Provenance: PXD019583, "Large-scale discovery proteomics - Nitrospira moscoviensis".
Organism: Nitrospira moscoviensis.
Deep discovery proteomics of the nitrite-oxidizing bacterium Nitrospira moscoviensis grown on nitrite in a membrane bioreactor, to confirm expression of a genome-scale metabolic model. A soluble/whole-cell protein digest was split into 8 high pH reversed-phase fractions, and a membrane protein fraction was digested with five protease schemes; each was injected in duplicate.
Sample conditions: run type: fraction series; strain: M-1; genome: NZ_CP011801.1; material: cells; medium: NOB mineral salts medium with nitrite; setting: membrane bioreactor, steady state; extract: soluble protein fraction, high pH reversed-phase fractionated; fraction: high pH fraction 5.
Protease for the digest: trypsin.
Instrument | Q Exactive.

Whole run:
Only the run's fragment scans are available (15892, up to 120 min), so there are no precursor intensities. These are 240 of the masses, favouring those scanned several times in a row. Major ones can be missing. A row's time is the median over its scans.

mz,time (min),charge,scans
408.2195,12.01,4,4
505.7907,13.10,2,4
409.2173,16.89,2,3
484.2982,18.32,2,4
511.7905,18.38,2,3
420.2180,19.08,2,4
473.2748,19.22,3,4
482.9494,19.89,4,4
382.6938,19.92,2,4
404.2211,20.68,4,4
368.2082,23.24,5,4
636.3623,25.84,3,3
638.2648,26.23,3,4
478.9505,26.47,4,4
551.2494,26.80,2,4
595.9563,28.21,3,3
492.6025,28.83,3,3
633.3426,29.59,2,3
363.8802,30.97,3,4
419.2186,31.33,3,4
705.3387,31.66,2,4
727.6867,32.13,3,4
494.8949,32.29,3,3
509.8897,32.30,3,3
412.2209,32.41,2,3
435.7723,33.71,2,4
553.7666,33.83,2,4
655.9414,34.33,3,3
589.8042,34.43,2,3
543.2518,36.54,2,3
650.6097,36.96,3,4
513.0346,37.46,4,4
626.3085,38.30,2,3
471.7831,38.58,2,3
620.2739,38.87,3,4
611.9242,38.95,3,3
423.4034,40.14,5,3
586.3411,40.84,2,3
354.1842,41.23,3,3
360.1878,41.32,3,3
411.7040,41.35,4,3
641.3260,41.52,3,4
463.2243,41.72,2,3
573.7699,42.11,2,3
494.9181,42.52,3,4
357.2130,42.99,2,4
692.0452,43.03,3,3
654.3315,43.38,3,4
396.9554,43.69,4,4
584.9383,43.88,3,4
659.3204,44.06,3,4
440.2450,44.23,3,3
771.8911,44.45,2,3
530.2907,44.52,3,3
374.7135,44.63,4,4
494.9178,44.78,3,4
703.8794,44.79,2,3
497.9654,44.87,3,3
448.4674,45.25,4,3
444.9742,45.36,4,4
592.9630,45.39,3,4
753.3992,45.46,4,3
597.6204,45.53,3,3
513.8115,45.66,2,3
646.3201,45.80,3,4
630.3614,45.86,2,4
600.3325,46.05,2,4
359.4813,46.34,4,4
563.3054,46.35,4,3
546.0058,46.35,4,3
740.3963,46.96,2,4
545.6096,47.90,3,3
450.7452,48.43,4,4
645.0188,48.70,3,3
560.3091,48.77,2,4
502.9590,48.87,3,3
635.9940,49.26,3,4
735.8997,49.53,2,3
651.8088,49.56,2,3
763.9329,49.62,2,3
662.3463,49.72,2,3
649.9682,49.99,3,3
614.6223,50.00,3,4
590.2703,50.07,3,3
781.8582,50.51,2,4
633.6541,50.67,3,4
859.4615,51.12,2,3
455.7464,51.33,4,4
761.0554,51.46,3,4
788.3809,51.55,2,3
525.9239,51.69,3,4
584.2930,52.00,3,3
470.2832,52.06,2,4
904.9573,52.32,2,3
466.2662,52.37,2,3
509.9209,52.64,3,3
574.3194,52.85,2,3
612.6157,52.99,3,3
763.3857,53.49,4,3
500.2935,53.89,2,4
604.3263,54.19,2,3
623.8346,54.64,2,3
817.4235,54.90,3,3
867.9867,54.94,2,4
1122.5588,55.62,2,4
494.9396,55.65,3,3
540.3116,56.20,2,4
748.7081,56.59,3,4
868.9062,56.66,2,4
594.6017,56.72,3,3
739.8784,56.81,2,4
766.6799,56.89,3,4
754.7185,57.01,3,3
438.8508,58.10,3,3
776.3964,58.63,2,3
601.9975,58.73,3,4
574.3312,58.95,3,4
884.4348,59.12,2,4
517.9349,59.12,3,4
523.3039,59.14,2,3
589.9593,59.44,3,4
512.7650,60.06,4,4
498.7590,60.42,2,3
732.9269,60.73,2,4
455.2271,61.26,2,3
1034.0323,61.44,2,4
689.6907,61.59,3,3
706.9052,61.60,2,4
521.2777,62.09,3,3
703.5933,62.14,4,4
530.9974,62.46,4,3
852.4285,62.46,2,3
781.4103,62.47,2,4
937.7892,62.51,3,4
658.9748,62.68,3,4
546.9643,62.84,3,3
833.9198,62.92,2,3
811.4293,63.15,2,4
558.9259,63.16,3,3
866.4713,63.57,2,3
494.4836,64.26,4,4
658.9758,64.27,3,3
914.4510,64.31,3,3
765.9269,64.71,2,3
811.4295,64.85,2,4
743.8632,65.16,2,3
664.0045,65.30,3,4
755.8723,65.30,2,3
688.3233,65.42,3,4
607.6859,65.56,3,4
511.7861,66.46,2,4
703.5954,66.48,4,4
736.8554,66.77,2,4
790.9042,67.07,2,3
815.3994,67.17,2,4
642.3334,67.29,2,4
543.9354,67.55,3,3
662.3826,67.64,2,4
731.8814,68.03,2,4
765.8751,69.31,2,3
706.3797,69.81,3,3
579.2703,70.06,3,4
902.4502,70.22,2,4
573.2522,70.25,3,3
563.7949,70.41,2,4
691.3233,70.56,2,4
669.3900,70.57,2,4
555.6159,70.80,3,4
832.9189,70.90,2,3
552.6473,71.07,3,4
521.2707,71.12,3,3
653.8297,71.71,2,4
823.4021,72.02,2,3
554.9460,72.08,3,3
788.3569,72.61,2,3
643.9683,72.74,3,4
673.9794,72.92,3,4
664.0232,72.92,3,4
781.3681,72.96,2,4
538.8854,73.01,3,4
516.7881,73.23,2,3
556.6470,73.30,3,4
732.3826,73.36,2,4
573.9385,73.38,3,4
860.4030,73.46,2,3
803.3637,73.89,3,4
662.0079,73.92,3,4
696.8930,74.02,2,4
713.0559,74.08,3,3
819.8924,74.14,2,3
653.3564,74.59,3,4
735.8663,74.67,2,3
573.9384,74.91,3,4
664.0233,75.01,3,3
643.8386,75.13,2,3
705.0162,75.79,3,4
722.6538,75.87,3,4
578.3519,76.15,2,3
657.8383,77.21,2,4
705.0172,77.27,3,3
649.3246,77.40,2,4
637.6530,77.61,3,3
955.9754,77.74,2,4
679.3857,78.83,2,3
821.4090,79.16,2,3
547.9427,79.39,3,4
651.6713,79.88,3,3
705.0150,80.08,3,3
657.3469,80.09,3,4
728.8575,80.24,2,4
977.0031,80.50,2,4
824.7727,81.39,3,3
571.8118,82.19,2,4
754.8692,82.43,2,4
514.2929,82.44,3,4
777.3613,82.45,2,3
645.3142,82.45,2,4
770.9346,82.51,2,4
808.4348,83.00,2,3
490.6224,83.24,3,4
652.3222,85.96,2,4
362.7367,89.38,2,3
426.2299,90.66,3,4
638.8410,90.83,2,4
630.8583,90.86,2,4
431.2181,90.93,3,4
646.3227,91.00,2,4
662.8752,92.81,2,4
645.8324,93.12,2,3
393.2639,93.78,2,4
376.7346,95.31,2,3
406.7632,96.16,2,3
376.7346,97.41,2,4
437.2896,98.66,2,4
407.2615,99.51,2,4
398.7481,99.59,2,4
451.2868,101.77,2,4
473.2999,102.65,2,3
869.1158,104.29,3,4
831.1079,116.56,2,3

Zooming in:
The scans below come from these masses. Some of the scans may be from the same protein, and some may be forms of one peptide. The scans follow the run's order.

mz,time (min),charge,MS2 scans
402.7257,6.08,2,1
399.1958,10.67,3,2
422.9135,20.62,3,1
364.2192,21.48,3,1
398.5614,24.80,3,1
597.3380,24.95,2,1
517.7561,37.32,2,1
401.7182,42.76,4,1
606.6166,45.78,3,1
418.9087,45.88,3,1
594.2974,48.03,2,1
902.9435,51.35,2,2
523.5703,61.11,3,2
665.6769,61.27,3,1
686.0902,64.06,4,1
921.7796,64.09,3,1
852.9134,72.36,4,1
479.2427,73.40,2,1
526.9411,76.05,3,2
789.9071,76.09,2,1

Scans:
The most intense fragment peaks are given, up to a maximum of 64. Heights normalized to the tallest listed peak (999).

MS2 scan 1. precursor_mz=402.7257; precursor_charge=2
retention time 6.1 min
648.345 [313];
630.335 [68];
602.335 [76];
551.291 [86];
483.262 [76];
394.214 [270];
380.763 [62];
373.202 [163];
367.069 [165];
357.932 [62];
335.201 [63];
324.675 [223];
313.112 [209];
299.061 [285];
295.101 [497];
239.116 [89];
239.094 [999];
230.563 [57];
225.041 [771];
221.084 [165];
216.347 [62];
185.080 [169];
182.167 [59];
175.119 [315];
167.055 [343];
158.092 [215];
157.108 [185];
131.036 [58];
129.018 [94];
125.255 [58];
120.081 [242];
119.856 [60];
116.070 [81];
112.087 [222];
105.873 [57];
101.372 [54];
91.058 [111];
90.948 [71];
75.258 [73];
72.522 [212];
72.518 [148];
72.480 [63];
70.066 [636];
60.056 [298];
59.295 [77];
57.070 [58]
Hits: {"RPGATFR": "95%"}
Fragment assignments:
imm(P): 70.066
imm(R-NH3): 112.087
imm(F): 120.081
y1-H2O+: 157.108
y1-NH3+: 158.092
y1+: 175.119
y6++: 324.675
p-NH3++: 394.214
b5+: 483.262
y5+: 551.291
a6+: 602.335
b6+: 630.335
y6+: 648.345

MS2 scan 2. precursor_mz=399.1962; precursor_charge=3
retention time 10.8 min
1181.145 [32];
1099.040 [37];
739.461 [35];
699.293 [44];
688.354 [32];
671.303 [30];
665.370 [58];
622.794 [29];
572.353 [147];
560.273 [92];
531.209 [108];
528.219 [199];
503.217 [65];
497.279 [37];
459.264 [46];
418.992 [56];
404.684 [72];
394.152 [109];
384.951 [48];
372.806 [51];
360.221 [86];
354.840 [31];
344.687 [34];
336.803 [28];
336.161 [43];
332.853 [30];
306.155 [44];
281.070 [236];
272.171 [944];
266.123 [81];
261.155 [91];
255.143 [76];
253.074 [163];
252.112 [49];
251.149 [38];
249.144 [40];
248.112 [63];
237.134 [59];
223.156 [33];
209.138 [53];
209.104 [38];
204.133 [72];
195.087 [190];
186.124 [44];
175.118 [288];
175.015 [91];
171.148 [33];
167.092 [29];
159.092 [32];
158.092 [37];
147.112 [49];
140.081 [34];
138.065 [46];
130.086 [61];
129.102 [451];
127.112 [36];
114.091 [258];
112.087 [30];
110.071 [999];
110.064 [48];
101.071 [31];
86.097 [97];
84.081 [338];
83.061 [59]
Hits: {"C(pyrocam)HLHPAHVGGK": "75%"}
Fragment assignments:
imm(K-NH3): 84.081
imm(L/I): 86.097
imm(H): 110.071
y1-H2O+: 129.102
y1-NH3+: 130.086
y1+: 147.112
y2-H2O+: 186.124
y2+: 204.133
y5++: 249.144
a2+: 253.074
y3+: 261.155
b2+: 281.070
int. HPA: 306.155
y4+: 360.221
b3+: 394.152
y5+: 497.279
a4+: 503.217
b4+: 531.209
y7+: 665.370
a6+: 671.303
b6+: 699.293

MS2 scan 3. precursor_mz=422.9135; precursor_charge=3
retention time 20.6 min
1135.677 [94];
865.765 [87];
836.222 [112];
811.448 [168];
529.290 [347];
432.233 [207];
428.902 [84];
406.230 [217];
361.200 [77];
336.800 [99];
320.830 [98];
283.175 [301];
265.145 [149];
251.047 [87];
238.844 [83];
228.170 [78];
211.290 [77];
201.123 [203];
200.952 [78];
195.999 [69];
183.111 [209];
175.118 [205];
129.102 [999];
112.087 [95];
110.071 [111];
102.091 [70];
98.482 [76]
Hits: {"EVVKPGKPAWR": "99%"}
Fragment assignments:
imm(R-NH3): 112.087
y1+: 175.118
a2+: 201.123
y4++: 265.145
int. KPG: 283.175
y2+: 361.200
y7++: 406.230
y3+: 432.233
y4+: 529.290
y7+: 811.448

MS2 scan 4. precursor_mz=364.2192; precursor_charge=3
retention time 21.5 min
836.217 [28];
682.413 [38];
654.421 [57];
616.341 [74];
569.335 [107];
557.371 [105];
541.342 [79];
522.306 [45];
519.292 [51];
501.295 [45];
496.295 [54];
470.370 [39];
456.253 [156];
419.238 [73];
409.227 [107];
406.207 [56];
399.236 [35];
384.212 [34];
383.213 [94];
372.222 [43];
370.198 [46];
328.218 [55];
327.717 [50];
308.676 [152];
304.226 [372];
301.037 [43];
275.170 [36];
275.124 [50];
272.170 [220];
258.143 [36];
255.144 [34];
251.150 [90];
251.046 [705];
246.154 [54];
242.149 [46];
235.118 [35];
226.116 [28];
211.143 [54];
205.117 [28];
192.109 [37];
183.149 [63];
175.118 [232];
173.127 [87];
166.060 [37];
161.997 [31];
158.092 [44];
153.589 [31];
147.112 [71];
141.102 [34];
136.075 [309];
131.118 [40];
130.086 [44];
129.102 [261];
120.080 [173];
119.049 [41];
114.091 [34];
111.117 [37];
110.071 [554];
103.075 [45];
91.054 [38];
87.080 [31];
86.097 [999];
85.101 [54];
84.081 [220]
Hits: {"RLEGIIHPR": "99%"}
Fragment assignments:
imm(L/I): 86.097
imm(H): 110.071
y1-NH3+: 158.092
y1+: 175.118
y3++: 205.117
y2-NH3+: 255.144
y2+: 272.170
b3+: 399.236
y3+: 409.227
b4+: 456.253
y4+: 522.306
a5+: 541.342
b5+: 569.335
a6+: 654.421
b6+: 682.413

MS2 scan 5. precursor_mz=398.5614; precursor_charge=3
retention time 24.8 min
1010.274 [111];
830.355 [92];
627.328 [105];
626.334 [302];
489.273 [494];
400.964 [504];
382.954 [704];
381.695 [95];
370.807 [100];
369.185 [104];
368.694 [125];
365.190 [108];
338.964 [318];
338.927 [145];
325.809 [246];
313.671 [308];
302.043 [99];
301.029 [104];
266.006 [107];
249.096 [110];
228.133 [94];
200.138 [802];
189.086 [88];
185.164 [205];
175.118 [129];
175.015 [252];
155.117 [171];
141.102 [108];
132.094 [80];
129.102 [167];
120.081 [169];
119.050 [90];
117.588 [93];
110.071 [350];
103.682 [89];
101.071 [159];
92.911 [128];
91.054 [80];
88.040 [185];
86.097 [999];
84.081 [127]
Hits: {"NILVQHGVTGR": "90%"}
Fragment assignments:
imm(L/I): 86.097
imm(Q): 101.071
imm(H): 110.071
y1+: 175.118
a2+: 200.138
b2+: 228.133
y6++: 313.671
int. VQH: 365.190
y7-H2O++: 368.694
y7-NH3++: 369.185
y5+: 489.273
y6+: 626.334

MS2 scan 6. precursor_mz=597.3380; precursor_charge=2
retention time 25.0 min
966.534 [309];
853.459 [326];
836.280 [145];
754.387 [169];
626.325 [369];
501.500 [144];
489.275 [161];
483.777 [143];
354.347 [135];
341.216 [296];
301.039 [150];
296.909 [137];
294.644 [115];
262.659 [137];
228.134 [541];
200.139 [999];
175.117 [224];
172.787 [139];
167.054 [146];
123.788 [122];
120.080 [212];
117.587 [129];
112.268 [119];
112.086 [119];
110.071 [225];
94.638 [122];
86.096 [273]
Same neutral mass as scan 5, at another charge and at about the same time. Recurring here: scan 5's b2+, y1+, y5+ and y6+.
Hits: {"NILVQHGVTGR": "99%"}
Fragment assignments:
imm(L/I): 86.096
imm(H): 110.071
imm(R-NH3): 112.086
y1+: 175.117
a2+: 200.139
b2+: 228.134
b3+: 341.216
y9++: 483.777
y5+: 489.275
y6+: 626.325
y7+: 754.387
y8+: 853.459
y9+: 966.534

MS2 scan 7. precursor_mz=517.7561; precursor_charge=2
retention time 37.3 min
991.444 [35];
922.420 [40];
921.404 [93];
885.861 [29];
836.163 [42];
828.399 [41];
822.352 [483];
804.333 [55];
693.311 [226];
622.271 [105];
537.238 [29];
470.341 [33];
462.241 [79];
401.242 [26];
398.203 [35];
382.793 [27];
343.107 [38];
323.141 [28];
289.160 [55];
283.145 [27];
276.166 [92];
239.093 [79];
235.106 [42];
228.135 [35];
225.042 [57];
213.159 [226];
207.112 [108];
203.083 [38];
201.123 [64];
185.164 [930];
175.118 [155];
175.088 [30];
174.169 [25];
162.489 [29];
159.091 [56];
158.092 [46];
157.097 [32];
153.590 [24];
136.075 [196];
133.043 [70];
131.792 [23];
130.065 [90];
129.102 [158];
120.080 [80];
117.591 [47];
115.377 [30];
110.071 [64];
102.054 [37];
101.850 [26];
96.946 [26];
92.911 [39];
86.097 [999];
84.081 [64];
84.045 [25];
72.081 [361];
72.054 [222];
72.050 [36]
Hits: {"LVEAC(cam)WTR": "99%"}
Fragment assignments:
imm(V): 72.081
imm(E-H2O): 84.045
imm(L/I): 86.097
imm(E): 102.054
imm(C(cam)): 133.043
y1-NH3+: 158.092
imm(W): 159.091
y1+: 175.118
a2+: 185.164
b2+: 213.159
y2+: 276.166
y3+: 462.241
y4+: 622.271
y5+: 693.311
y6+: 822.352

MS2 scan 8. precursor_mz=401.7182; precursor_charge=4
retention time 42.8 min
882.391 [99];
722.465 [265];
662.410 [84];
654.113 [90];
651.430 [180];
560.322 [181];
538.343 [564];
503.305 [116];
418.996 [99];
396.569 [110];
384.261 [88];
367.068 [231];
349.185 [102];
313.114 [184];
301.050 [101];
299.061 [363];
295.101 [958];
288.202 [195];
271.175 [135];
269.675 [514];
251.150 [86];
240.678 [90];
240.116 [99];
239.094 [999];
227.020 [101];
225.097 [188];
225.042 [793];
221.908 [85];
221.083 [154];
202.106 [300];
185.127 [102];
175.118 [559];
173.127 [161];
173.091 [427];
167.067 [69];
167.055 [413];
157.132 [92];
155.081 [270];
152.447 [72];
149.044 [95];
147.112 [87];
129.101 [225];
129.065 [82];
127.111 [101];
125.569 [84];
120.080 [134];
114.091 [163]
Hits: {"AEESHSLQALHILR": "90%"}
Fragment assignments:
a2+: 173.091
y1+: 175.118
y4++: 269.675
y2-NH3+: 271.175
y2+: 288.202
y3-NH3+: 384.261
y10+++: 396.569
y4+: 538.343
y5+: 651.430
y6+: 722.465
b8+: 882.391

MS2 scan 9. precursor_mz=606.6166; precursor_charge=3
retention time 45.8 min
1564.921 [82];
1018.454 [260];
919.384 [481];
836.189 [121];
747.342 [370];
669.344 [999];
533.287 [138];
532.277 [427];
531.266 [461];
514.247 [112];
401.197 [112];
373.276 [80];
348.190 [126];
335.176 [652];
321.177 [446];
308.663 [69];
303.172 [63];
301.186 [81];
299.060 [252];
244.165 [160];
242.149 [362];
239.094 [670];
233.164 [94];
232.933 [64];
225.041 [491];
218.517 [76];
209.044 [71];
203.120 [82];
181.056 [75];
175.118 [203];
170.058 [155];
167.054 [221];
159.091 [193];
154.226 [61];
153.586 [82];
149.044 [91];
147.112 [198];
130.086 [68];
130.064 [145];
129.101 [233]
Hits: {"IRFDHMVGDSEPMQR": "99%"}
Fragment assignments:
y1+: 175.118
y2+: 303.172
b5++: 335.176
y4-NH3+: 514.247
y4+: 531.266
b4+: 532.277
b5+: 669.344
y6+: 747.342
y8+: 919.384
y9+: 1018.454

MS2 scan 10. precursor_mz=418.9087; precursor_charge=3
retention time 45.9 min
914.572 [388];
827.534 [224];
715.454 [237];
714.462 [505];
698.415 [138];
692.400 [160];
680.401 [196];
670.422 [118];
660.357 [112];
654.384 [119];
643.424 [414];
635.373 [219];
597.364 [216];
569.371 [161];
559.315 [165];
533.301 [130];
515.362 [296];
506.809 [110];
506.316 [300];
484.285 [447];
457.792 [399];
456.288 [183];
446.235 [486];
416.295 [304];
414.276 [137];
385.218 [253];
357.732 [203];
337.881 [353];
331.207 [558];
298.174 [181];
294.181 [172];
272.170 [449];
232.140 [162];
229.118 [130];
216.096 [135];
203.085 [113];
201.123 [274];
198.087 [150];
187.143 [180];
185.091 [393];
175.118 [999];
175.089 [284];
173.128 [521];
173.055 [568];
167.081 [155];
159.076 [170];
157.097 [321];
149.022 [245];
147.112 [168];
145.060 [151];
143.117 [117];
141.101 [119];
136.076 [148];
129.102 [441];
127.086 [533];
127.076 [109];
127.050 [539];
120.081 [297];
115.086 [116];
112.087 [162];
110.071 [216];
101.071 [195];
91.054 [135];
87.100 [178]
Hits: {"GDAPSLAQVLKR": "99%"}
Fragment assignments:
imm(Q): 101.071
imm(R-NH3): 112.087
a2+: 145.060
b2+: 173.055
y1+: 175.118
a3+: 216.096
int. PSL: 298.174
y9+++: 337.881
y6++: 357.732
y7++: 414.276
y3+: 416.295
y8++: 457.792
y9++: 506.316
y4+: 515.362
y5+: 643.424
y6+: 714.462
y7+: 827.534
y8+: 914.572
Probably mixed in: LRDVITIDGVR/3 at m/z 419.58, with y3+ 331.207, b3+ 385.218, y4+ 446.235, b4+ 484.285, y5+ 559.315, b5+ 597.364, b6+ 698.415

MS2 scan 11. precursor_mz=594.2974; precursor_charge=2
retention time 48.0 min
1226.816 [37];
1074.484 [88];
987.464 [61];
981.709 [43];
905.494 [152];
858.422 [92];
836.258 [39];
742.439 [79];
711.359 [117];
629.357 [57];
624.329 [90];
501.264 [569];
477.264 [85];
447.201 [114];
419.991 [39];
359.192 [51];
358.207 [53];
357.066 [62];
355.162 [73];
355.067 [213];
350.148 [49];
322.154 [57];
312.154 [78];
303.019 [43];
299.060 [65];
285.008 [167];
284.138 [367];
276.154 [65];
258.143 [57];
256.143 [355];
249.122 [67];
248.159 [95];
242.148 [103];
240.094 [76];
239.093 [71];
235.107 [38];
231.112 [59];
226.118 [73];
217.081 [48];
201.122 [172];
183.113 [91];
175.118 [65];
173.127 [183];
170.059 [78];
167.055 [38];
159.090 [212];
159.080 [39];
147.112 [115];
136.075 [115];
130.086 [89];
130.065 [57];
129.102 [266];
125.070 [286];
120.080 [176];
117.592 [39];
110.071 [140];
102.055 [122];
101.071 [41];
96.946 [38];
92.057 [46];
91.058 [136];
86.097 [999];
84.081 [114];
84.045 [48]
Hits: {"ISEFSFTQTK": "99%"}
Fragment assignments:
imm(E-H2O): 84.045
imm(K-NH3): 84.081
imm(L/I): 86.097
imm(Q): 101.071
imm(E): 102.055
imm(F): 120.080
y1-H2O+: 129.102
y1-NH3+: 130.086
y1+: 147.112
a2+: 173.127
b2-H2O+: 183.113
b2+: 201.122
y2+: 248.159
b3-H2O+: 312.154
y3-H2O+: 358.207
y3-NH3+: 359.192
y4+: 477.264
y5+: 624.329
y6+: 711.359
y7+: 858.422
y8+: 987.464
y9+: 1074.484

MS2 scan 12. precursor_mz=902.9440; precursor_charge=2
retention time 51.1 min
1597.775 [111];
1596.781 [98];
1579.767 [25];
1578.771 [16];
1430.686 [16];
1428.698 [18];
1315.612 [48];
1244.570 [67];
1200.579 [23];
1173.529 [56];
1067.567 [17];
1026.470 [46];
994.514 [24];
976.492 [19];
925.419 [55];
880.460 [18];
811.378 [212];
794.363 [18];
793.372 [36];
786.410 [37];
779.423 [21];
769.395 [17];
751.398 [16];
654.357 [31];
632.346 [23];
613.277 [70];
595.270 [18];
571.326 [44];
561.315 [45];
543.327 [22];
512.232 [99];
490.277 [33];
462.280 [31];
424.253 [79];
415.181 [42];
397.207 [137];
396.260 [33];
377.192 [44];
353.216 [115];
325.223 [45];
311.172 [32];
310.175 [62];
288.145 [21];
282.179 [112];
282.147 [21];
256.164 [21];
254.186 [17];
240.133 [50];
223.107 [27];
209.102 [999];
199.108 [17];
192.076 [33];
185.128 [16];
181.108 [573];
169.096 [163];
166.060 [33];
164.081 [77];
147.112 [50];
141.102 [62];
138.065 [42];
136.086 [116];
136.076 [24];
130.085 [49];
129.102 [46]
Hits: no reliable match

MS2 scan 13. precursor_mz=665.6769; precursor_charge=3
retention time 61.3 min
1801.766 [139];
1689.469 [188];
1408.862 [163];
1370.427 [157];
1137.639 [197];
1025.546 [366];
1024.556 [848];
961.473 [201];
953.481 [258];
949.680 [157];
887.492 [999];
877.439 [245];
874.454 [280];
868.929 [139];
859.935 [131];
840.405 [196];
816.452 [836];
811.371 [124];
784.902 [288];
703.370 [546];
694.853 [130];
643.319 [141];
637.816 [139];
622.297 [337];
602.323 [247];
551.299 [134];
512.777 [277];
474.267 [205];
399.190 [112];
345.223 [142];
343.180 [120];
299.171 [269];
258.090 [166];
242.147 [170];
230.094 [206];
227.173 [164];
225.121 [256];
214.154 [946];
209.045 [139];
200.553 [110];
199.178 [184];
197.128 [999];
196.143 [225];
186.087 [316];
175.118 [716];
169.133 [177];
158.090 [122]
Hits: {"QIGQGSEGTIHALTQGLER": "99%"}
Fragment assignments:
y1-NH3+: 158.090
y1+: 175.118
int. GQ: 186.087
a2+: 214.154
b2-NH3+: 225.121
b2+: 242.147
b3+: 299.171
y6-H2O++: 343.180
y4+: 474.267
y9++: 512.777
y5+: 602.323
b13-H2O++: 637.816
y6+: 703.370
y15++: 784.902
y7+: 816.452
y17-NH3++: 868.929
y17++: 877.439
y8+: 887.492
y9+: 1024.556
y10+: 1137.639

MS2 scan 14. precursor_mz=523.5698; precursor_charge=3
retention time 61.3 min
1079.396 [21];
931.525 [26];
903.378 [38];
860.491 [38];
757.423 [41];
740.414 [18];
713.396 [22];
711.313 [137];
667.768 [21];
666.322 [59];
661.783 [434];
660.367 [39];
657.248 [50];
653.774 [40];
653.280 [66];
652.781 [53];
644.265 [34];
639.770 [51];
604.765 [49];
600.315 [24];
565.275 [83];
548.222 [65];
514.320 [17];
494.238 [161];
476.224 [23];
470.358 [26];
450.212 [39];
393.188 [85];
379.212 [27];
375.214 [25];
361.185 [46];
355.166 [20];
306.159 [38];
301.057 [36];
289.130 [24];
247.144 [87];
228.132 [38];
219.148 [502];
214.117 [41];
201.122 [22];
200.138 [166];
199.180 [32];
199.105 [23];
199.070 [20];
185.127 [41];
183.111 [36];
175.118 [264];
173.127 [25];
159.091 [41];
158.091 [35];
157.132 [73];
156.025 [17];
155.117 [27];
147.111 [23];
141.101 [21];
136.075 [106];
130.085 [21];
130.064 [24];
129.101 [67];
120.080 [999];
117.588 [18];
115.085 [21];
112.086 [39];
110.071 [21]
Hits: unidentified

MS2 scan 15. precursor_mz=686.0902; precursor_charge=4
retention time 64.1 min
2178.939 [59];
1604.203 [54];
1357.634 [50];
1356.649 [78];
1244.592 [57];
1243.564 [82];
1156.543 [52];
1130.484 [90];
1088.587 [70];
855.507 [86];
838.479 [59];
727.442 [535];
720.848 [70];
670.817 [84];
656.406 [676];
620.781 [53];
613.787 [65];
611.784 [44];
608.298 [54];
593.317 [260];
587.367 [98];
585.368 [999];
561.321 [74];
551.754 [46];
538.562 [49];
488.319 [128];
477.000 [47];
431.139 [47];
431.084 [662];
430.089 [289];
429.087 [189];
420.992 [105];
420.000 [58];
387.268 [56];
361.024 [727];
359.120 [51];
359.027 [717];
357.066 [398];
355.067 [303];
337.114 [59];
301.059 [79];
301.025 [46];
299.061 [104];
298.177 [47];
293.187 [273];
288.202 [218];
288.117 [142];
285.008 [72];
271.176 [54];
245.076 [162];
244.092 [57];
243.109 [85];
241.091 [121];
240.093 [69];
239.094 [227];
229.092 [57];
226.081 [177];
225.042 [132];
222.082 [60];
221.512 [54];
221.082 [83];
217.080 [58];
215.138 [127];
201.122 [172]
Hits: {"VTNNSSGEHGFLLTADENQAAPTVLR": "90%"}
Fragment assignments:
b2+: 201.122
y2-NH3+: 271.176
int. TAD: 288.117
y2+: 288.202
y5++: 293.187
int. PTV: 298.177
int. DEN: 359.120
y3+: 387.268
y4+: 488.319
y5+: 585.368
y6+: 656.406
y7+: 727.442
y8-NH3+: 838.479
y8+: 855.507
b11+: 1130.484
b12+: 1243.564
b13+: 1356.649

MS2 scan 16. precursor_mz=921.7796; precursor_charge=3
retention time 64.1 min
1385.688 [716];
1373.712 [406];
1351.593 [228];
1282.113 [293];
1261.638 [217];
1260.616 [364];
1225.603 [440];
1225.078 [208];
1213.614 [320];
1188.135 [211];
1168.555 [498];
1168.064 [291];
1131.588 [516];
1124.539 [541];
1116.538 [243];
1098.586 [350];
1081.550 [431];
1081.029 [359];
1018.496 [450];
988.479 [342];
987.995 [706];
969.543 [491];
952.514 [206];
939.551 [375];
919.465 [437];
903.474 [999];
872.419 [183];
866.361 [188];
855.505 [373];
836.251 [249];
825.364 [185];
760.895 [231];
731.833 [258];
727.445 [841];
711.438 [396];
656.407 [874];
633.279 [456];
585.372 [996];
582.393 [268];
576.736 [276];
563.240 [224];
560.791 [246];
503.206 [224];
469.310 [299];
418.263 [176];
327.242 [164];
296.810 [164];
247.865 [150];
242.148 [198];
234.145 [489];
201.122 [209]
Hits: no confident match

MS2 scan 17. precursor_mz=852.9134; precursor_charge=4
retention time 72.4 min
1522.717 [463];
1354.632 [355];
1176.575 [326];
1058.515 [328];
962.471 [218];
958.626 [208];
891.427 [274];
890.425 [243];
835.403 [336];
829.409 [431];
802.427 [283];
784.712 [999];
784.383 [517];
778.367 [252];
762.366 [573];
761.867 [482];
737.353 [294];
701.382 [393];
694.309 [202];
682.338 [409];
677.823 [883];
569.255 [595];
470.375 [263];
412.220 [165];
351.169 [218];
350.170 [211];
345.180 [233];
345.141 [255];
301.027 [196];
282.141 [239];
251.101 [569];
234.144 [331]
Hits: {"SYVSQEPVPAPPSSAEIFPAPASHC(cam)TPELQSK": "90%"}
Fragment assignments:
y2+: 234.144
b2+: 251.101
int. SQE: 345.141
y3-NH3+: 345.180
b3+: 350.170
int. PPSSAE: 569.255
y12++: 677.823
b6+: 694.309
y6+: 701.382
y14++: 761.867
y14++ isotope: 762.366
y22+++: 784.383
y22+++ isotope: 784.712
y7+: 802.427
y15++: 835.403
b8+: 890.425
b8+ isotope: 891.427
y8+: 962.471
b10+: 1058.515
y12+: 1354.632
y14+: 1522.717

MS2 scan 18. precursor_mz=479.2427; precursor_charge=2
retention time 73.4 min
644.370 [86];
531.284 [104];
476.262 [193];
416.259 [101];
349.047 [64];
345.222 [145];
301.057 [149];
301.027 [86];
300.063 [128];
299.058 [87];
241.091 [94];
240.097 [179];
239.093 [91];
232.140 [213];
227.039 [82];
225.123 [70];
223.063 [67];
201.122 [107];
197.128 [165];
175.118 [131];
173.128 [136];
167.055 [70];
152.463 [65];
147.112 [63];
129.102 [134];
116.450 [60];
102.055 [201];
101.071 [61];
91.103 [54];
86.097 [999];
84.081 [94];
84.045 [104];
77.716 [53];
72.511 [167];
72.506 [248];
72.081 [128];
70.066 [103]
Hits: {"(pyro)-QLEQMLGR": "99%"}
Fragment assignments:
a1+: 84.045
imm(L/I): 86.097
imm(Q): 101.071
imm(E): 102.055
y1+: 175.118
a2+: 197.128
b2+: 225.123
y2+: 232.140
y3+: 345.222
y4+: 476.262

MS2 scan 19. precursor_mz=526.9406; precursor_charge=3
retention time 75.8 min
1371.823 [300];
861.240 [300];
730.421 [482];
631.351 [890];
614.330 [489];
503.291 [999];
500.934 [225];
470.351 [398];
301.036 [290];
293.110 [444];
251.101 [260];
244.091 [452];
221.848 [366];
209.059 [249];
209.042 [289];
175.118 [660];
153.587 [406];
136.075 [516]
Hits: {"NESYELIVQSLQR": "90%"}
Fragment assignments:
imm(Y): 136.075
y1+: 175.118
b2+: 244.091
int. SY: 251.101
int. YE: 293.110
y4+: 503.291
y5-NH3+: 614.330
y5+: 631.351
y6+: 730.421

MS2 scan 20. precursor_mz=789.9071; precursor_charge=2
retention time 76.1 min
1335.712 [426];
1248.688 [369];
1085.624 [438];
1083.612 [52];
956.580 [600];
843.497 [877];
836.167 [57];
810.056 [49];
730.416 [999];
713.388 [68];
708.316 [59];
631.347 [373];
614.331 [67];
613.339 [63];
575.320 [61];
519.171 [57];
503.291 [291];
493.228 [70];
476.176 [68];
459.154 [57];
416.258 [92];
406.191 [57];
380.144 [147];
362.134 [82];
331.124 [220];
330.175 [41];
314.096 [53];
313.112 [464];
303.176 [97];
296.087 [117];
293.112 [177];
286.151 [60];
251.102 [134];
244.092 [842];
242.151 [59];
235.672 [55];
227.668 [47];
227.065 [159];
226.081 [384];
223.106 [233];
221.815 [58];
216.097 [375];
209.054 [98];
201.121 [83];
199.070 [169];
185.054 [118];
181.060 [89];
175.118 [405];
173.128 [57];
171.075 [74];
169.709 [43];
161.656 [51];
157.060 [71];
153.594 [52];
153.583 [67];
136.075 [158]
The same neutral mass as scan 19, at another charge and at about the same time. Shared peaks include scan 19's b2+, y1+, y4+, y5+ and y6+.
Hits: {"NESYELIVQSLQR": "99%"}
Fragment assignments:
imm(Y): 136.075
int. SL-CO: 173.128
y1+: 175.118
int. SL: 201.121
a2+: 216.097
int. SY-CO: 223.106
b2-H2O+: 226.081
b2-NH3+: 227.065
b2+: 244.092
int. SY: 251.102
y2-NH3+: 286.151
int. YE: 293.112
y2+: 303.176
b3-H2O+: 313.112
b3-NH3+: 314.096
b3+: 331.124
int. ESY-H2O: 362.134
int. ESY: 380.144
y3+: 416.258
b4-H2O+: 476.176
int. SYEL: 493.228
y4+: 503.291
y5-H2O+: 613.339
y5+: 631.347
y6-NH3+: 713.388
y6+: 730.416
y7+: 843.497
y8+: 956.580
y9+: 1085.624
y10+: 1248.688
y11+: 1335.712

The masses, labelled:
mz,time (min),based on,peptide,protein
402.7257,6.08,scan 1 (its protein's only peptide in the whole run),RPGATFR,"Putative Carbohydrate/purine kinase, PfkB family (A0A0K2GGL4) (rests on one peptide)"
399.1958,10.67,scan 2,C(pyrocam)HLHPAHVGGK (uncertain),"EfeO-type cupredoxin-like domain-containing protein (A0A0K2GIV1), if the peptide is right"
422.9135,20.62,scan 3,EVVKPGKPAWR,coaE
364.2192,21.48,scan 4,RLEGIIHPR,coaE
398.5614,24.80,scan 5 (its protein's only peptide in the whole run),NILVQHGVTGR,site-specific DNA-methyltransferase (adenine-specific) (A0A0K2GBQ7) (rests on one peptide)
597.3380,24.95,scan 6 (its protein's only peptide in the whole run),NILVQHGVTGR,site-specific DNA-methyltransferase (adenine-specific) (A0A0K2GBQ7) (rests on one peptide)
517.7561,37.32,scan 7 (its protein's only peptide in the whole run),LVEAC(cam)WTR,PilZ domain-containing protein (A0A0K2GBZ4) (rests on one peptide)
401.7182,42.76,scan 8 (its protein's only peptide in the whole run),AEESHSLQALHILR,PIN domain-containing protein (A0A0K2G939) (rests on one peptide)
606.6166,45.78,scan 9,IRFDHMVGDSEPMQR,atoC
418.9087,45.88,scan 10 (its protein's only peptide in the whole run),GDAPSLAQVLKR,ddlB (rests on one peptide)
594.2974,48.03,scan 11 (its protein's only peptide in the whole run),ISEFSFTQTK,LPS export ABC transporter periplasmic protein LptC (A0A0K2G9N4) (rests on one peptide)
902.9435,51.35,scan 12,not assigned,-
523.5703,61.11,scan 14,not assigned,-
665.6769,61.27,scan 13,QIGQGSEGTIHALTQGLER,lon
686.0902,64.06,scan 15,VTNNSSGEHGFLLTADENQAAPTVLR,EfeO-type cupredoxin-like domain-containing protein (A0A0K2GIV1)
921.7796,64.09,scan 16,not assigned,-
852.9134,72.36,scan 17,SYVSQEPVPAPPSSAEIFPAPASHC(cam)TPELQSK,histidine kinase (A0A0K2G7U8)
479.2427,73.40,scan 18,(pyro)-QLEQMLGR,lon
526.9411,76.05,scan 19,NESYELIVQSLQR,FlgO domain-containing protein (A0A0K2G9I6)
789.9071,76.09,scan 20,NESYELIVQSLQR,FlgO domain-containing protein (A0A0K2G9I6)

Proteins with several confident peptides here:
- Scans 3 and 4: 2 peptides of Dephospho-CoA kinase (coaE, A0A0K2G924). These scans cover residues 37-47 and 82-90 of its 199 residues.
- Scans 13 and 18: 2 peptides of Lon protease (lon, A0A0K2GCP9). These scans cover residues 79-97 and 545-552 of its 794 residues.